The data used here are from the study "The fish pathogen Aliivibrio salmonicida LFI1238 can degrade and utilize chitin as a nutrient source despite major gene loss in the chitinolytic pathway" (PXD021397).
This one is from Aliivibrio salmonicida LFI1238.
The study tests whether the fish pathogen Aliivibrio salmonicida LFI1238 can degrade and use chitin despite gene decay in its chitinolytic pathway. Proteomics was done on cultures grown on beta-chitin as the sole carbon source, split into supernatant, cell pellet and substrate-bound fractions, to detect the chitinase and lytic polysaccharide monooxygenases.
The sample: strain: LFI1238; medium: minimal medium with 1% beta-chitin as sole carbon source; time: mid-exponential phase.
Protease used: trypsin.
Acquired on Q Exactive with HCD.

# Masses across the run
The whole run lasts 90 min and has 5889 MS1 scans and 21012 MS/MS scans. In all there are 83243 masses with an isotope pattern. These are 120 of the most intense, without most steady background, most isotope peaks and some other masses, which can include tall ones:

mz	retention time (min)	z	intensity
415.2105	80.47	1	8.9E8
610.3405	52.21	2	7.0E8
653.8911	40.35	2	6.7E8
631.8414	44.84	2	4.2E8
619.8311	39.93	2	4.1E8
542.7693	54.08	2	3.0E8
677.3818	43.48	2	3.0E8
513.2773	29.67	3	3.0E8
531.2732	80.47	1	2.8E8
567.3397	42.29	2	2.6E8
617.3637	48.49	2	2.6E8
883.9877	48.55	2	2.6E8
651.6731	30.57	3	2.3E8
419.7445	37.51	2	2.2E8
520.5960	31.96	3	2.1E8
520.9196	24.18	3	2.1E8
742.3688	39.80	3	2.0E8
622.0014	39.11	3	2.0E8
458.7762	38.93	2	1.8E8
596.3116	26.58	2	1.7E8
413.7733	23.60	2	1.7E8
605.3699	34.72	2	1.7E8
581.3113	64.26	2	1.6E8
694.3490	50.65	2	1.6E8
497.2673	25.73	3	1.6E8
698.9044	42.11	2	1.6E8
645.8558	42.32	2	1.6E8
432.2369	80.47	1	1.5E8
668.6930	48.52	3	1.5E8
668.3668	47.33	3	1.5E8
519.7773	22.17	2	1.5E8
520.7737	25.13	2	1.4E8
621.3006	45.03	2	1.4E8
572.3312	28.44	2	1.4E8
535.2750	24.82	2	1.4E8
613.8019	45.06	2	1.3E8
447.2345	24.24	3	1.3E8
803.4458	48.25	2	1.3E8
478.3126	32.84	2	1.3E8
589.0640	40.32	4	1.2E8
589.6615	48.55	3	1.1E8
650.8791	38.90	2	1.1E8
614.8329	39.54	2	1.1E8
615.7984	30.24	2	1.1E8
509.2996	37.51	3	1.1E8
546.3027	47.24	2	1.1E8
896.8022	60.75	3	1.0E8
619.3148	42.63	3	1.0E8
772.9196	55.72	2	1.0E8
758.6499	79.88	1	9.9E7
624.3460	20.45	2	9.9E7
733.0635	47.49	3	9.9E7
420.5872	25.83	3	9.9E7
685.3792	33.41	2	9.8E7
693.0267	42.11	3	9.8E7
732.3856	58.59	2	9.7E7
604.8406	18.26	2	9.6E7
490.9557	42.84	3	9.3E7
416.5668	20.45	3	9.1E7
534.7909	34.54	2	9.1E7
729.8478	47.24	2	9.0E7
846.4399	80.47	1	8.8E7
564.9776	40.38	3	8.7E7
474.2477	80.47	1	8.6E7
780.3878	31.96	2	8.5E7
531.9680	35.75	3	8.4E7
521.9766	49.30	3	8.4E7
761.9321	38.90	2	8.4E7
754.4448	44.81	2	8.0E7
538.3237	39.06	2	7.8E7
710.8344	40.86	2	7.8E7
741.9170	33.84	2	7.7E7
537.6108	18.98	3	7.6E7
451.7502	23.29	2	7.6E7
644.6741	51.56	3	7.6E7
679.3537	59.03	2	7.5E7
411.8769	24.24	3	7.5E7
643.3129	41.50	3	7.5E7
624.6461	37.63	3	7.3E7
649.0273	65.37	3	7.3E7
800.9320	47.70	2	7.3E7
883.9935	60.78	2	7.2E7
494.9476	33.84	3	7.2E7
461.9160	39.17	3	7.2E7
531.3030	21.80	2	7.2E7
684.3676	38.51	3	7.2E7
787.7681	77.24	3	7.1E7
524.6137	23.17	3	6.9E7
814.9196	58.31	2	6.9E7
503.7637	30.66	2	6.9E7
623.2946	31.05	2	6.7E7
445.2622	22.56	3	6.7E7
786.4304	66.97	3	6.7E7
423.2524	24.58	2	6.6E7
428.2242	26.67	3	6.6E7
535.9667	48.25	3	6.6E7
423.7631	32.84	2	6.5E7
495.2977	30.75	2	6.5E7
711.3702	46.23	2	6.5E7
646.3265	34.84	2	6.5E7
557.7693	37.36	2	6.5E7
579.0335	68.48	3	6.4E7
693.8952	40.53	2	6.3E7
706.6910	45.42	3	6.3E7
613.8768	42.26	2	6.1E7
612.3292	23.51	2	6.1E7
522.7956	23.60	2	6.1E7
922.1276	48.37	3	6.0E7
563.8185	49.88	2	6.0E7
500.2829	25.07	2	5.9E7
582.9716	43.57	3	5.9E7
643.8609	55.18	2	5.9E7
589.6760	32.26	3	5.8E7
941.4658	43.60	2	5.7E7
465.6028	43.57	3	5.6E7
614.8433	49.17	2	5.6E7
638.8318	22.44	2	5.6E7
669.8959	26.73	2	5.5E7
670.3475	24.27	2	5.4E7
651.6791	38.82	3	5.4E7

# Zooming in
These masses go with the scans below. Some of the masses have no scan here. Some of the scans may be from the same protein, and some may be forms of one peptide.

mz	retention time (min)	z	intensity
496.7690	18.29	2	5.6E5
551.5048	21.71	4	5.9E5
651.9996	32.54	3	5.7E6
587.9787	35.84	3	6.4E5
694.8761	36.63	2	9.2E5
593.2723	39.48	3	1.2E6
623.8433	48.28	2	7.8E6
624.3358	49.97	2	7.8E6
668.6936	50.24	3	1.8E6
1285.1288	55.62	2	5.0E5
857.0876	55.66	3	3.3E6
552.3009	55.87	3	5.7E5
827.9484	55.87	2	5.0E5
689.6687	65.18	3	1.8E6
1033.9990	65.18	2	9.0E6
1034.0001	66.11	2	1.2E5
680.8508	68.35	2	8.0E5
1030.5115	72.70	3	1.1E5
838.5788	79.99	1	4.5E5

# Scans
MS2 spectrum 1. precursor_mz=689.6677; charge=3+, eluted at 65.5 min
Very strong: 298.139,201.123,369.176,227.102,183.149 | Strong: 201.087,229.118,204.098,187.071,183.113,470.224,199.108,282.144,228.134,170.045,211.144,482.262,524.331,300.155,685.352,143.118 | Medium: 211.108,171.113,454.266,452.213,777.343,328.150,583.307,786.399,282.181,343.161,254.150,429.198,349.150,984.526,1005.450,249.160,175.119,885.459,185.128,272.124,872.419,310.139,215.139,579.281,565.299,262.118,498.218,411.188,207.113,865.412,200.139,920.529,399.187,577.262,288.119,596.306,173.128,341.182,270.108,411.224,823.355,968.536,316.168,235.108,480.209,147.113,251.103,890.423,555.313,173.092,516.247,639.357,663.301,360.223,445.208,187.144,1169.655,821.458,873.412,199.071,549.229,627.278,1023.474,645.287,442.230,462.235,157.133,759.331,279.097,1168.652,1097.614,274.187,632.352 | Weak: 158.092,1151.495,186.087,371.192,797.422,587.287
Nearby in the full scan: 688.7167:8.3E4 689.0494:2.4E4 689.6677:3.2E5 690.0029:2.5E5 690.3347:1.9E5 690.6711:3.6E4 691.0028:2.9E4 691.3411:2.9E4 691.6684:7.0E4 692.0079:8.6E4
Candidate: EVAESFNLDYITPEAALNA - very high, 99%
Explained peaks: 186.09 = y2-H2O+, 187.07 = y2-NH3+, 201.12 = a2+, 204.10 = y2+, 211.11 = b2-H2O+, 229.12 = b2+, 270.11 = internal-AES-H2O, 272.12 = internal-EAA, 282.14 = b3-H2O+, 288.12 = internal-AES, 298.14 = internal-PEA, 300.16 = b3+, 310.14 = internal-TPE-H2O, 328.15 = internal-TPE, 343.16 = internal-NLD, 349.15 = internal-SFN, 369.18 = internal-PEAA, 371.19 = y4-NH3+, 399.19 = internal-TPEA, 411.19 = b4-H2O+, 429.20 = b4+, 442.23 = y5-NH3+, 462.24 = internal-SFNL, 482.26 = internal-PEAAL, 498.22 = b5-H2O+, 596.31 = internal-PEAALN, 645.29 = b6-H2O+, 663.30 = b6+, 685.35 = y7+, 759.33 = b7-H2O+, 777.34 = b7+, 786.40 = y8+, 872.42 = b8-H2O+, 890.42 = b8+, 1005.45 = b9+, 1151.50 = b10-NH3+

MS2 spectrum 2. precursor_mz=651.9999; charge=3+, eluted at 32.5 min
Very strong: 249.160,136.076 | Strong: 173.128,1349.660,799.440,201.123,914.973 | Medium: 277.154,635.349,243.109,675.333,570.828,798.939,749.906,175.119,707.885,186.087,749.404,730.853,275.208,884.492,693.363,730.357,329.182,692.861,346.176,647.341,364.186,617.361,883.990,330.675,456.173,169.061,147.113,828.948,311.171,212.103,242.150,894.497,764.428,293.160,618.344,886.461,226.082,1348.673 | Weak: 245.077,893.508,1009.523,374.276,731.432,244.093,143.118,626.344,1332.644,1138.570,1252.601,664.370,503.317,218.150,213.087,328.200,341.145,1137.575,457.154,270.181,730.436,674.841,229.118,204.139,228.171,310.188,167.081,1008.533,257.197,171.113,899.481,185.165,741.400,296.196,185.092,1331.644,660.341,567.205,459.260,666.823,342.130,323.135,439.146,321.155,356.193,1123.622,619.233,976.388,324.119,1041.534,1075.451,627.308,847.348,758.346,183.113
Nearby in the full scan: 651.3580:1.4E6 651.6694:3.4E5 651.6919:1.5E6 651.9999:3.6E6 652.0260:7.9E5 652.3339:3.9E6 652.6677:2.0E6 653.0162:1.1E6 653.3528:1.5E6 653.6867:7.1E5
Candidate: no confident match
Some peaks fit a peptide that may have been co-isolated: YISLQPNEDYINEVKK, charge 3, m/z 651.67; its peaks: 147.11 = y1+, 275.21 = y2+, 277.15 = b2+, 364.19 = b3+, 374.28 = y3+, 503.32 = y4+, 617.36 = y5+, 893.51 = y7+, 1008.53 = y8+, 1137.58 = y9+, 1348.67 = y11+

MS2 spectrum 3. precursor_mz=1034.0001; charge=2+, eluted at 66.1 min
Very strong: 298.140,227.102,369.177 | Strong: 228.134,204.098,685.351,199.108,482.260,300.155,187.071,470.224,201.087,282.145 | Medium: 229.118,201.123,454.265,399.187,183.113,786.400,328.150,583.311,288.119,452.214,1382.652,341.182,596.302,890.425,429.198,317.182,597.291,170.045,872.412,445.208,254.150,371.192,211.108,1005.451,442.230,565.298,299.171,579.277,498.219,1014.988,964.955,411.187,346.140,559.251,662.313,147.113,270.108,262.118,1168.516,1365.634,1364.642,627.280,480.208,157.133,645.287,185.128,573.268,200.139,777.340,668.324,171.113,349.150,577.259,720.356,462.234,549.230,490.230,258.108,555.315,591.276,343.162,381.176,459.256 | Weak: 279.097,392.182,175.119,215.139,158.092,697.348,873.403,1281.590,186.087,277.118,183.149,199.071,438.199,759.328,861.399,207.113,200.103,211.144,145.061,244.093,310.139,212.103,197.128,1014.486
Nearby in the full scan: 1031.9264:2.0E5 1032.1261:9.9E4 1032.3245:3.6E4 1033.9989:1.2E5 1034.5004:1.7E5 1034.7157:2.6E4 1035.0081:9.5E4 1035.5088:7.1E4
Same neutral mass as scan 1, at another charge. Shared peaks include that scan's b3+, b4+, b7+, b8+, b9+, y2+, y7+ and y8+.
Candidate: EVAESFNLDYITPEAALNA - very high, 99%
Explained peaks: 186.09 = y2-H2O+, 187.07 = y2-NH3+, 201.12 = a2+, 204.10 = y2+, 211.11 = b2-H2O+, 229.12 = b2+, 270.11 = internal-AES-H2O, 282.15 = b3-H2O+, 288.12 = internal-AES, 298.14 = internal-PEA, 299.17 = y3-H2O+, 300.16 = b3+, 310.14 = internal-TPE-H2O, 317.18 = y3+, 328.15 = internal-TPE, 343.16 = internal-NLD, 349.15 = internal-SFN, 369.18 = internal-PEAA, 371.19 = y4-NH3+, 392.18 = internal-LDY, 399.19 = internal-TPEA, 411.19 = b4-H2O+, 429.20 = b4+, 442.23 = y5-NH3+, 459.26 = y5+, 462.23 = internal-SFNL, 482.26 = internal-PEAAL, 490.23 = internal-FNLD, 498.22 = b5-H2O+, 596.30 = internal-PEAALN, 645.29 = b6-H2O+, 668.32 = y7-NH3+, 685.35 = y7+, 759.33 = b7-H2O+, 777.34 = b7+, 786.40 = y8+, 872.41 = b8-H2O+, 873.40 = b8-NH3+, 890.43 = b8+, 1005.45 = b9+, 1168.52 = b10+, 1281.59 = b11+, 1364.64 = b12-H2O+, 1382.65 = b12+

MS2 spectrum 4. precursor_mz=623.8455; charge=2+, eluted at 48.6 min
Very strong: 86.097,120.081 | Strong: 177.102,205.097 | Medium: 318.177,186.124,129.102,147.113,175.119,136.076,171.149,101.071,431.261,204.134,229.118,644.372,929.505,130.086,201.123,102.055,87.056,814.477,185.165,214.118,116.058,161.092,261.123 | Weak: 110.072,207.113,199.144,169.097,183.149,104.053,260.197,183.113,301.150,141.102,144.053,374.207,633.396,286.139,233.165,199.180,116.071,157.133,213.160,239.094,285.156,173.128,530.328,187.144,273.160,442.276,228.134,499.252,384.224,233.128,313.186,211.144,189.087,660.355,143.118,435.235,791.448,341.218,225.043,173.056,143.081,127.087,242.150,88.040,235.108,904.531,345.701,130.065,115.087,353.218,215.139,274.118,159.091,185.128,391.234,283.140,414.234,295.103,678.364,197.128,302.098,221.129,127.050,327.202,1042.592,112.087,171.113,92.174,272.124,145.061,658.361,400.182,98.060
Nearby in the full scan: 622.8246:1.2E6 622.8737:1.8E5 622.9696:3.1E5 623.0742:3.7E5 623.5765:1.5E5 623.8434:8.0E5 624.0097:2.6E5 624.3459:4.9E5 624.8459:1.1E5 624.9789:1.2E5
Candidate: GFLDGLNVINGK - very high, 99%
Explained peaks: 86.10 = immonium L/I, 87.06 = immonium N, 88.04 = immonium D, 120.08 = immonium F, 129.10 = y1-H2O+, 130.09 = y1-NH3+, 143.12 = internal-GL-CO, 145.06 = internal-DG-CO, 147.11 = y1+, 171.11 = internal-GL, 173.06 = internal-DG, 177.10 = a2+, 185.17 = internal-VI-CO, 186.12 = y2-H2O+, 201.12 = internal-LD-CO, 204.13 = y2+, 205.10 = b2+, 213.16 = internal-VI, 214.12 = internal-NV, 228.13 = internal-LN, 229.12 = internal-LD, 285.16 = internal-GLN, 286.14 = internal-LDG, 301.15 = y3-NH3+, 318.18 = b3+, 327.20 = internal-LNV, 384.22 = internal-GLNV, 400.18 = internal-DGLN, 414.23 = y4-NH3+, 431.26 = y4+, 530.33 = y5+, 644.37 = y6+, 814.48 = y8+, 929.51 = b9+, 1042.59 = y10+

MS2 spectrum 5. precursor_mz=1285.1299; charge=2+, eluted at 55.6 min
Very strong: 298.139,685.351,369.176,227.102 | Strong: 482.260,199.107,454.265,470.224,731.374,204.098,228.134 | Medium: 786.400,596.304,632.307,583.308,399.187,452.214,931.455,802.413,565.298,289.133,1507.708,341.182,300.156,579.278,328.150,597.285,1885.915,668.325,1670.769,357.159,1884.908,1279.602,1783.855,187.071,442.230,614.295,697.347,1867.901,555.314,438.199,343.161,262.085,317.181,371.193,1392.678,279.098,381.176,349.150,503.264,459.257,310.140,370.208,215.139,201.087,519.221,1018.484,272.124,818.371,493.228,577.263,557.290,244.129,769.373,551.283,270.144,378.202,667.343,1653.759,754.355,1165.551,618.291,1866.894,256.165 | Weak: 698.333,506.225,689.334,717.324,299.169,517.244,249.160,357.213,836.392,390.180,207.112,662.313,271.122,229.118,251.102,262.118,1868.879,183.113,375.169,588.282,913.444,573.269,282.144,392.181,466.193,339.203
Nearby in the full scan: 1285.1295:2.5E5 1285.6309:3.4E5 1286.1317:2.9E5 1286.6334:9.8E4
Against scan 3, the neutral mass is about 502.26 Da heavier. Shared peaks include that scan's y2+, y3+, y5+, y7+ and y8+. Moved by the same mass: that scan's b2+ to 731.37 (b6+ here), b3+ to 802.41 (b7+ here), b4+ to 931.46 (b8+ here), b7+ to 1279.60 (b11+ here), b8+ to 1392.68 (b12+ here).
Candidate: ITC(+57.02)KEVAESFNLDYITPEAALNA - very high, 99%
Explained peaks: 187.07 = y2-NH3+, 204.10 = y2+, 215.14 = b2+, 256.17 = internal-AAL, 272.12 = internal-EAA, 298.14 = internal-PEA, 299.17 = y3-H2O+, 300.16 = y3-NH3+, 310.14 = internal-TPE-H2O, 317.18 = y3+, 328.15 = internal-TPE, 339.20 = internal-KEV-H2O, 343.16 = internal-NLD, 349.15 = internal-SFN, 357.16 = b3-H2O+, 357.21 = internal-KEV, 369.18 = internal-PEAA, 370.21 = y4-H2O+, 371.19 = y4-NH3+, 375.17 = b3+, 378.20 = internal-YIT, 390.18 = internal-TC(+57.02)K, 392.18 = internal-LDY, 399.19 = internal-TPEA, 442.23 = y5-NH3+, 459.26 = y5+, 482.26 = internal-PEAAL, 493.23 = internal-DYIT, 503.26 = b4+, 506.23 = internal-NLDY, 517.24 = internal-C(+57.02)KEV, 519.22 = internal-TC(+57.02)KE, 596.30 = internal-PEAALN, 614.30 = b5-H2O+, 632.31 = b5+, 667.34 = y7-H2O+, 668.33 = y7-NH3+, 685.35 = y7+, 731.37 = b6+, 754.36 = b13++, 769.37 = y8-NH3+, 786.40 = y8+, 802.41 = b7+, 913.44 = b8-H2O+, 931.46 = b8+, 1018.48 = b9+, 1165.55 = b10+, 1279.60 = b11+, 1392.68 = b12+, 1507.71 = b13+, 1653.76 = b14-NH3+, 1670.77 = b14+, 1783.86 = b15+, 1866.89 = b16-H2O+, 1867.90 = b16-H2O+ iso1, 1884.91 = b16+, 1885.92 = b16+ iso1

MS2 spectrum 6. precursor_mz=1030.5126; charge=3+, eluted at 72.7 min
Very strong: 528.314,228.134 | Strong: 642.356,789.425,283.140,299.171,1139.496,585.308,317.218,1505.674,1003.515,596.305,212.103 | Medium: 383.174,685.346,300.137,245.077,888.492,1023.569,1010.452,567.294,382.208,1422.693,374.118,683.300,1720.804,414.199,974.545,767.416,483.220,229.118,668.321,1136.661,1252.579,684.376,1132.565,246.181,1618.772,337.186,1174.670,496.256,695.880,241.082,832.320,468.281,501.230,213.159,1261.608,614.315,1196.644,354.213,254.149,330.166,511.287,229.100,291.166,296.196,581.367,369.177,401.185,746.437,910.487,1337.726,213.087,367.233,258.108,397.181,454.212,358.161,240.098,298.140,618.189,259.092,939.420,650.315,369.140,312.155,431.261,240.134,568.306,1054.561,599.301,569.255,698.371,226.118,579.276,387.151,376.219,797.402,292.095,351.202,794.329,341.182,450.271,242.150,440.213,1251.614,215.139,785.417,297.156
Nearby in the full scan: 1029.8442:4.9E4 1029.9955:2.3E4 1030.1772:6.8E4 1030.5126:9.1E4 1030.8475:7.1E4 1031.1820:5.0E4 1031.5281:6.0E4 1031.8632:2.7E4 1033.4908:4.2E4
Candidate: NLADSIAPMATLAVTIDEEEDVFNPNAVK as its M+2 isotope - very high, 99%
Explained peaks: 228.13 = b2+, 246.18 = y2+, 283.14 = internal-PNA, 299.17 = b3+, 300.14 = internal-APM, 312.16 = internal-TID-H2O, 317.22 = y3+, 330.17 = internal-TID, 358.16 = internal-IDE, 374.12 = internal-DEE, 382.21 = internal-PNAV, 397.18 = internal-NPNA, 401.19 = internal-PMAT, 414.20 = b4+, 431.26 = y4+, 483.22 = b5-H2O+, 501.23 = b5+, 511.29 = y5-NH3+, 528.31 = y5+, 585.31 = internal-PMATLA, 596.31 = b6-H2O+, 614.32 = b6+, 642.36 = y6+, 668.32 = b7-NH3+, 685.35 = b7+, 789.43 = y7+, 888.49 = y8+, 1003.52 = y9+, 1132.57 = y10+, 1261.61 = y11+, 1505.67 = y13+, 1618.77 = y14+

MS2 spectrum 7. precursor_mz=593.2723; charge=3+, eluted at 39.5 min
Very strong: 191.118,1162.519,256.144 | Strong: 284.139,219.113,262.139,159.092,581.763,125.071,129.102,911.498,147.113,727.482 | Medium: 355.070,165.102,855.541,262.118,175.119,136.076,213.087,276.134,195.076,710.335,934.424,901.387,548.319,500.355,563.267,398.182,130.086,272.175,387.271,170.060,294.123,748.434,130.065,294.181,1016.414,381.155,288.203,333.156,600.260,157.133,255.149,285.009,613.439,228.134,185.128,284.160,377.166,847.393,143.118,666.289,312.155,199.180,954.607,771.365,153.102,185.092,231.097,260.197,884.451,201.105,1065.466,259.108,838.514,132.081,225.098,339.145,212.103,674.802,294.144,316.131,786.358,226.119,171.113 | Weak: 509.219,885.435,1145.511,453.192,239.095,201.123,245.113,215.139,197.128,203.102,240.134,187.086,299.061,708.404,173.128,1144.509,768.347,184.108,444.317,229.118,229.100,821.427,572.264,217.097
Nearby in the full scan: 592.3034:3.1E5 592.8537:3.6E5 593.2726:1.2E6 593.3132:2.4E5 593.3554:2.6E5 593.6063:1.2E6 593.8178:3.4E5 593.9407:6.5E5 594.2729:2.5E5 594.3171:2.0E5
Candidate: AFNPWPMSHFSVDDK - very high, 99%
Explained peaks: 129.10 = y1-H2O+, 130.09 = y1-NH3+, 147.11 = y1+, 159.09 = immonium W, 191.12 = a2+, 219.11 = b2+, 245.11 = y2-NH3+, 262.14 = y2+, 316.13 = b3-NH3+, 333.16 = b3+, 377.17 = y3+, 398.18 = internal-NPW, 453.19 = internal-PMSH, 563.27 = y5+, 581.76 = y10++, 600.26 = internal-PMSHF, 666.29 = y11-NH3++, 674.80 = y11++, 710.34 = y6+, 847.39 = y7+, 934.42 = y8+, 1065.47 = y9+, 1144.51 = y10-H2O+, 1145.51 = y10-H2O+ iso1, 1162.52 = y10+
Likely co-fragmented peptide: ETVQNLLVLR, charge 2, m/z 592.85; its peaks: 175.12 = y1+, 231.10 = b2+, 288.20 = y2+, 387.27 = y3+, 500.36 = y4+, 572.26 = b5+, 613.44 = y5+, 727.48 = y6+, 855.54 = y7+, 954.61 = y8+

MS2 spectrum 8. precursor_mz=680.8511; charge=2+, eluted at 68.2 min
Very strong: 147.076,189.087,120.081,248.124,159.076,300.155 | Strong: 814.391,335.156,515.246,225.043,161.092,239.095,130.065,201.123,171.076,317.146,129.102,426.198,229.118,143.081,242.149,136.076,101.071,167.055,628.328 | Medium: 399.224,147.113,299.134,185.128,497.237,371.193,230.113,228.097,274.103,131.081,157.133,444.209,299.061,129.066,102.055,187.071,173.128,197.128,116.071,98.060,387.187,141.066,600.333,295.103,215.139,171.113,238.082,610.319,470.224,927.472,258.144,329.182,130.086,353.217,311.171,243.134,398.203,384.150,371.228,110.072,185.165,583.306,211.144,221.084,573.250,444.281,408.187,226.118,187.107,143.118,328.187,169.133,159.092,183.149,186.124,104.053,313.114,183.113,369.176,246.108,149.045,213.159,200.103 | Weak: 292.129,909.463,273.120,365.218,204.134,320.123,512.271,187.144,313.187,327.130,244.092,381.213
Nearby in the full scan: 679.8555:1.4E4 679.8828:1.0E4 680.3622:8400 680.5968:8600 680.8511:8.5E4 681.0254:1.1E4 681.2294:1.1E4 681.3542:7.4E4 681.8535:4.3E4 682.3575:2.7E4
Candidate: not identified

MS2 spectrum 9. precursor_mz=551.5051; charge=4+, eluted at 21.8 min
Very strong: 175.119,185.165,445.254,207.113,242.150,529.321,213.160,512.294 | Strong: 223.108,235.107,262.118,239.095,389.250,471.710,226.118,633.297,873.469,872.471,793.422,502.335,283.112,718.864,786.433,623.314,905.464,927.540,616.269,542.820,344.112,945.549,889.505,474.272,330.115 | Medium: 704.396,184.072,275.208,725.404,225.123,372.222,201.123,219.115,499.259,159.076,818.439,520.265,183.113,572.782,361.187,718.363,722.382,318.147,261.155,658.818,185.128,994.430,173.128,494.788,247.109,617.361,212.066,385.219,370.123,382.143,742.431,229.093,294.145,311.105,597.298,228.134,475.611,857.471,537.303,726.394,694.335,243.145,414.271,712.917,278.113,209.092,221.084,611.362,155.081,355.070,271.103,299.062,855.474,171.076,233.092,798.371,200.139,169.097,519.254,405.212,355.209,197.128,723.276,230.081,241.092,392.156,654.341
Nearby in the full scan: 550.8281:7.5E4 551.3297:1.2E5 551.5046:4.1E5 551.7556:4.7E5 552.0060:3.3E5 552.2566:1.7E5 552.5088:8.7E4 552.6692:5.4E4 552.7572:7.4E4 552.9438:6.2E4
Candidate: unassigned
Some peaks fit a peptide that may have been co-isolated: LVFNVPTRR, charge 2, m/z 551.33; its peaks: 175.12 = y1+, 213.16 = b2+, 474.27 = b4+, 529.32 = y4+, 742.43 = y6+, 889.51 = y7+, 927.54 = b8+

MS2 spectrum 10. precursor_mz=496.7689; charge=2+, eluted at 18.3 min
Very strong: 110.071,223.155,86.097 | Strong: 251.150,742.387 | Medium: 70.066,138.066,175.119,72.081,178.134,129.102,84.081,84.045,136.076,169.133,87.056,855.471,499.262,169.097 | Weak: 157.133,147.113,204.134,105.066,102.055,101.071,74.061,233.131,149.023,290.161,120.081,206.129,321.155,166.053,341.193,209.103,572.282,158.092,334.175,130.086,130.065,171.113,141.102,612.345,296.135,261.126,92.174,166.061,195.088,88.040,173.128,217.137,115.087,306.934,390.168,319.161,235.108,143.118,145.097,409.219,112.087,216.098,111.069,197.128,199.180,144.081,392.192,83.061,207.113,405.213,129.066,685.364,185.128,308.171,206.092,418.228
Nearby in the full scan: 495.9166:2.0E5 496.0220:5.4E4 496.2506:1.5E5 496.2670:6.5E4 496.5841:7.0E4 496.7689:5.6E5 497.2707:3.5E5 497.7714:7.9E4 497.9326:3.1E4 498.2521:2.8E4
Candidate: HIGIYAYR - very high, 99%
Explained peaks: 86.10 = immonium L/I, 110.07 = immonium H, 112.09 = immonium R-NH3, 136.08 = immonium Y, 143.12 = internal-IG-CO, 158.09 = y1-NH3+, 171.11 = internal-IG, 175.12 = y1+, 207.11 = internal-YA-CO, 223.16 = a2+, 235.11 = internal-YA, 251.15 = b2+, 290.16 = b3-H2O+, 308.17 = b3+, 321.16 = y2-NH3+, 334.18 = internal-GIY, 392.19 = y3-NH3+, 405.21 = internal-GIYA, 409.22 = y3+, 572.28 = y4+, 685.36 = y5+, 742.39 = y6+, 855.47 = y7+
Likely co-fragmented peptide: M(+15.99)LEEQNLISAHGK, charge 3, m/z 495.92; its peaks: 147.11 = y1+, 204.13 = y2+, 261.13 = b2+, 341.19 = y3+, 390.17 = b3+, 499.26 = y5+, 612.35 = y6+

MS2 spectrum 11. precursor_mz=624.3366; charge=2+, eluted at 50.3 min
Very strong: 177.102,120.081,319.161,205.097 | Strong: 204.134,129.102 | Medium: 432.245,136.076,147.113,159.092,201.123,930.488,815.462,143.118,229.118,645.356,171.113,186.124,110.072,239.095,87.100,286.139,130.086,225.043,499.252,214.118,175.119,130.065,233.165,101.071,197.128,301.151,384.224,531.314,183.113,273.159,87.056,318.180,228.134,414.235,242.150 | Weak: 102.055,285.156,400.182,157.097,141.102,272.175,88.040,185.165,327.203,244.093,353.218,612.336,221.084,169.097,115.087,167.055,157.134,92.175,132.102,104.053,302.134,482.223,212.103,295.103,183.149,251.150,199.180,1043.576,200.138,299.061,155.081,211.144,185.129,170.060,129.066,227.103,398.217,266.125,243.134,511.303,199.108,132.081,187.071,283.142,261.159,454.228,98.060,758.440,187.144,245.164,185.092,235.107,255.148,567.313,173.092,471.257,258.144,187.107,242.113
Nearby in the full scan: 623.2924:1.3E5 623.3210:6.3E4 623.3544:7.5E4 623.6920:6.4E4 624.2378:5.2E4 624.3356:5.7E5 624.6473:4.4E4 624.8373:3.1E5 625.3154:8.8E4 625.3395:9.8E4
Compared with scan 4, this peptide measures about 0.98 Da heavier. Shared peaks include scan 4's b2+, b3+, y1+ and y2+. Moved by the same mass: that scan's y4+ to 432.25, y5+ to 531.31, y6+ to 645.36, y8+ to 815.46, y10+ to 1043.58.
Candidate: GFLDGLNVIN(+0.98)GK - very high, 99%
Explained peaks: 87.06 = immonium N, 88.04 = immonium D, 120.08 = immonium F, 129.10 = y1-H2O+, 130.09 = y1-NH3+, 143.12 = internal-GL-CO, 147.11 = y1+, 171.11 = internal-GL, 177.10 = a2+, 186.12 = y2-H2O+, 187.11 = y2-NH3+, 200.14 = internal-LN-CO, 201.12 = internal-LD-CO, 204.13 = y2+, 205.10 = b2+, 214.12 = internal-NV, 228.13 = internal-LN, 229.12 = internal-LD, 233.17 = internal-FL-CO, 261.16 = internal-FL, 285.16 = internal-GLN, 286.14 = internal-LDG, 301.15 = y3-H2O+, 302.13 = y3-NH3+, 318.18 = b3+, 319.16 = y3+, 327.20 = internal-LNV, 384.22 = internal-GLNV, 400.18 = internal-DGLN, 414.24 = y4-H2O+, 432.25 = y4+, 531.31 = y5+, 645.36 = y6+, 758.44 = y7+, 815.46 = y8+, 930.49 = y9+, 1043.58 = y10+

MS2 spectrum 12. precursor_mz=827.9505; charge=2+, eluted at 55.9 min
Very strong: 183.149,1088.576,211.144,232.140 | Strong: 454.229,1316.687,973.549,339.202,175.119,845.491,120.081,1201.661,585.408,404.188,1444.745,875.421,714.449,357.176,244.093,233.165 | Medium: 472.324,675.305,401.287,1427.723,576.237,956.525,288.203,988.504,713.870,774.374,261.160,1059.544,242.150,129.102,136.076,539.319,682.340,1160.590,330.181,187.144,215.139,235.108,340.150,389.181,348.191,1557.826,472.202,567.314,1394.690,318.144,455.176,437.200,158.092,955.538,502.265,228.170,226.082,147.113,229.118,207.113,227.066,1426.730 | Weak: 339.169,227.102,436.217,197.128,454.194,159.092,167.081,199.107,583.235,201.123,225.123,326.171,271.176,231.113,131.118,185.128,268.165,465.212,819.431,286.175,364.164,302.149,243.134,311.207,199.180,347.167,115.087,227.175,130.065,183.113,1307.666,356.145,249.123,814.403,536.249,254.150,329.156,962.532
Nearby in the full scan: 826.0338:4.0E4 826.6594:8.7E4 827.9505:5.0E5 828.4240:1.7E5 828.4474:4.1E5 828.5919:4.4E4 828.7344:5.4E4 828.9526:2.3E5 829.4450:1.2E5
Candidate: PLQDLDQMELALLR - high, 90%
Explained peaks: 158.09 = y1-NH3+, 175.12 = y1+, 183.15 = a2+, 185.13 = internal-LA, 199.18 = internal-LL-CO, 201.12 = internal-DL-CO, 211.14 = b2+, 215.14 = internal-EL-CO, 225.12 = internal-EL-H2O, 227.18 = internal-LL, 229.12 = internal-DL, 242.15 = internal-LQ, 243.13 = internal-EL, 244.09 = internal-QD, 271.18 = y2-NH3+, 288.20 = y2+, 311.21 = a3+, 339.20 = b3+, 357.18 = internal-LQD, 401.29 = y3+, 436.22 = b4-H2O+, 437.20 = b4-NH3+, 454.23 = b4+, 472.20 = internal-QDLD, 472.32 = y4+, 539.32 = a5+, 567.31 = b5+, 585.41 = y5+, 682.34 = b6+, 713.87 = y12-H2O++, 714.45 = y6+, 819.43 = p-NH3++, 845.49 = y7+, 955.54 = y8-H2O+, 956.53 = y8-NH3+, 973.55 = y8+, 1088.58 = y9+, 1201.66 = y10+, 1316.69 = y11+, 1426.73 = y12-H2O+, 1427.72 = y12-NH3+, 1444.75 = y12+, 1557.83 = y13+

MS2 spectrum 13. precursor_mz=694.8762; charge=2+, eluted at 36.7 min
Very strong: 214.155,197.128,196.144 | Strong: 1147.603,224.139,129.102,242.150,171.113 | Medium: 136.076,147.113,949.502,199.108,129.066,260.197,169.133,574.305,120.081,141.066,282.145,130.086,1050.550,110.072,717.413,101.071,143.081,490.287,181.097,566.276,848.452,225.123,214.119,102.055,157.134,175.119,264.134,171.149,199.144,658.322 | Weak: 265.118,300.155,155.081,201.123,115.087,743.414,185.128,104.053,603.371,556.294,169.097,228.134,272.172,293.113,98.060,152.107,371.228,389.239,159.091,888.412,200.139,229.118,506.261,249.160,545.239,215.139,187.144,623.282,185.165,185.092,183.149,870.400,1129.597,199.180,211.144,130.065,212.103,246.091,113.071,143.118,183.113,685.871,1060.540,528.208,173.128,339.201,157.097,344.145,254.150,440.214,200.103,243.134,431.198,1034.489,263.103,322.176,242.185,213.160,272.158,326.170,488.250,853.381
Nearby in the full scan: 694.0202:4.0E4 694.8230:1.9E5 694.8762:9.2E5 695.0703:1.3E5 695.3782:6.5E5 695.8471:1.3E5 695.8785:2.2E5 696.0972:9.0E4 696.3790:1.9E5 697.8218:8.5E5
Candidate: no confident match

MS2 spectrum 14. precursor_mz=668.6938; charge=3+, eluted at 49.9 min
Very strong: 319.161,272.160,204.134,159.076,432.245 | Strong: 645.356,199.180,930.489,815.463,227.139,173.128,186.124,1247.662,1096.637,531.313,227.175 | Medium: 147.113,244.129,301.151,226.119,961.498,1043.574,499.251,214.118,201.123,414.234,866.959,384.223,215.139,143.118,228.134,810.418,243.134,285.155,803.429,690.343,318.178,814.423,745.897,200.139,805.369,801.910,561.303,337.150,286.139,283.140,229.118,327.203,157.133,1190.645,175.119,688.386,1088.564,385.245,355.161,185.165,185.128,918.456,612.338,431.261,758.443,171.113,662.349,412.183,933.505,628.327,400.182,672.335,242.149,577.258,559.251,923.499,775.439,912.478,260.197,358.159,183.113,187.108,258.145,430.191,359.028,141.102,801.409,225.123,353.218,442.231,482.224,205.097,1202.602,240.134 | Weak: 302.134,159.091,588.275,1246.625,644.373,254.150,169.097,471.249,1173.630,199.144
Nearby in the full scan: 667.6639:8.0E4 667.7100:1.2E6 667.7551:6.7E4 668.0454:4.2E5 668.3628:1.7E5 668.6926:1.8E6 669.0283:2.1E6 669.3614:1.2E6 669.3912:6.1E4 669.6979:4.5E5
Against scan 11, this peptide measures about 756.40 Da heavier. The peaks in common include scan 11's y3+, y4+, y5+, y6+, y7+, y8+, y9+ and y10+. Shifted by that mass: scan 11's b2+ to 961.50 (b9+ here).
Candidate: SALLEDKGFLDGLNVIN(+0.98)GK - very high, 99%
Explained peaks: 143.12 = internal-GL-CO, 147.11 = y1+, 157.13 = internal-AL-CO, 159.08 = b2+, 171.11 = internal-GL, 185.13 = internal-AL, 186.12 = y2-H2O+, 187.11 = y2-NH3+, 199.18 = internal-LL-CO, 200.14 = internal-LN-CO, 201.12 = internal-LD-CO, 204.13 = y2+, 205.10 = internal-GF, 214.12 = internal-NV, 215.14 = internal-LE-CO, 225.12 = internal-LE-H2O, 227.18 = internal-LL, 228.13 = internal-LN, 229.12 = internal-LD, 243.13 = internal-LE, 244.13 = internal-DK, 254.15 = b3-H2O+, 272.16 = b3+, 285.16 = internal-GLN, 286.14 = internal-LDG, 301.15 = y3-H2O+, 302.13 = y3-NH3+, 319.16 = y3+, 327.20 = internal-LNV, 358.16 = internal-LED, 384.22 = internal-GLNV, 385.25 = b4+, 400.18 = internal-DGLN, 414.23 = y4-H2O+, 430.19 = internal-EDKG, 432.25 = y4+, 442.23 = internal-NVIN(+0.98), 531.31 = y5+, 628.33 = y6-NH3+, 645.36 = y6+, 688.39 = y13++, 745.90 = y14++, 758.44 = y7+, 801.41 = y15-H2O++, 801.91 = y15-NH3++, 810.42 = y15++, 814.42 = b8+, 815.46 = y8+, 866.96 = y16++, 912.48 = y9-H2O+, 923.50 = y17++, 930.49 = y9+, 933.51 = a9+, 961.50 = b9+, 1043.57 = y10+, 1190.65 = y11+, 1246.63 = b12+, 1247.66 = y12+

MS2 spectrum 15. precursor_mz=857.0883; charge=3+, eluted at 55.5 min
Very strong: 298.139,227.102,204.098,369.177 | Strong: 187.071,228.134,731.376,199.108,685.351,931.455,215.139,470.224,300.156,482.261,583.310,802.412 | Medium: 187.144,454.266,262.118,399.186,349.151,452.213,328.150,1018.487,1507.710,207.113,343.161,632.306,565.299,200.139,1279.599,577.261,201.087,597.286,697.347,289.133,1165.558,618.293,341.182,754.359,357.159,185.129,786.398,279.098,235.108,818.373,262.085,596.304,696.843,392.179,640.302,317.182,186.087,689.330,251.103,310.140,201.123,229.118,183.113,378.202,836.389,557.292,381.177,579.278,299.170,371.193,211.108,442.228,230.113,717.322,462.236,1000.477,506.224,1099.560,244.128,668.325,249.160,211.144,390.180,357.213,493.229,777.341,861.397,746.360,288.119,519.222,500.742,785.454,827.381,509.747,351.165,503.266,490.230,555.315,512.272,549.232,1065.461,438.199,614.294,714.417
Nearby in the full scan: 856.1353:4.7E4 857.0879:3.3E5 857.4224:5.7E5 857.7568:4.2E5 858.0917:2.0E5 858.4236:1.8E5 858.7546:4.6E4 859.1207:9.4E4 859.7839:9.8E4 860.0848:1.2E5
The same neutral mass as scan 5, at another charge and at about the same time. The peaks in common include scan 5's b10+, b11+, b13+, b13++, y2+, y3+, y7+ and y8+.
Candidate: ITC(+57.02)KEVAESFNLDYITPEAALNA - very high, 99%
Explained peaks: 186.09 = y2-H2O+, 187.07 = y2-NH3+, 187.14 = a2+, 204.10 = y2+, 215.14 = b2+, 288.12 = internal-AES, 298.14 = internal-PEA, 299.17 = y3-H2O+, 300.16 = y3-NH3+, 310.14 = internal-TPE-H2O, 317.18 = y3+, 328.15 = internal-TPE, 343.16 = internal-NLD, 349.15 = internal-SFN, 357.16 = b3-H2O+, 357.21 = internal-KEV, 369.18 = internal-PEAA, 371.19 = y4-NH3+, 378.20 = internal-YIT, 390.18 = internal-TC(+57.02)K, 392.18 = internal-LDY, 399.19 = internal-TPEA, 442.23 = y5-NH3+, 462.24 = internal-SFNL, 482.26 = internal-PEAAL, 490.23 = internal-FNLD, 493.23 = internal-DYIT, 500.74 = b9-H2O++, 503.27 = b4+, 506.22 = internal-NLDY, 509.75 = b9++, 519.22 = internal-TC(+57.02)KE, 596.30 = internal-PEAALN, 614.29 = b5-H2O+, 632.31 = b5+, 640.30 = b11++, 668.33 = y7-NH3+, 685.35 = y7+, 696.84 = b12++, 697.35 = b12++ iso1, 731.38 = b6+, 754.36 = b13++, 786.40 = y8+, 802.41 = b7+, 827.38 = b14-NH3++, 931.46 = b8+, 1000.48 = b9-H2O+, 1018.49 = b9+, 1165.56 = b10+, 1279.60 = b11+, 1507.71 = b13+

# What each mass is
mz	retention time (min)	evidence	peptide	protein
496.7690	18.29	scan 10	HIGIYAYR	kdsB
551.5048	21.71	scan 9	unlabelled	-
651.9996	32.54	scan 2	unlabelled	-
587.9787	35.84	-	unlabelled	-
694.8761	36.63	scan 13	unlabelled	-
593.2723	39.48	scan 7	AFNPWPMSHFSVDDK	fmt
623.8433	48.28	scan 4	GFLDGLNVINGK	aladh
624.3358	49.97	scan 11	GFLDGLNVIN(+0.98)GK	aladh
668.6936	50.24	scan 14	SALLEDKGFLDGLNVIN(+0.98)GK	aladh
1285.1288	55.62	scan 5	ITC(+57.02)KEVAESFNLDYITPEAALNA	aladh
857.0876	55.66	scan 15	ITC(+57.02)KEVAESFNLDYITPEAALNA	aladh
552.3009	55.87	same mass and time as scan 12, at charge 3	PLQDLDQMELALLR	nusB
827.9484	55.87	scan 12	PLQDLDQMELALLR	nusB
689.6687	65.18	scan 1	EVAESFNLDYITPEAALNA	aladh
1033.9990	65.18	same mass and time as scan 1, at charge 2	EVAESFNLDYITPEAALNA	aladh
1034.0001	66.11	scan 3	EVAESFNLDYITPEAALNA	aladh
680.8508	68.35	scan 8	unlabelled	-
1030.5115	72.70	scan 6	NLADSIAPMATLAVTIDEEEDVFNPNAVK as its M+2 isotope	kdsB
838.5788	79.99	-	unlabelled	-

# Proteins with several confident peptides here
- Scans 1, 3, 4, 5, 11, 14 and 15: 4 peptides of Alanine dehydrogenase (aladh, B6ENN0). These scans cover residues 331-372 of its 372 residues.
- Scans 6 and 10: 2 peptides of 3-deoxy-manno-octulosonate cytidylyltransferase (kdsB, B6ES02). These scans cover residues 115-143 and 181-188 of its 249 residues.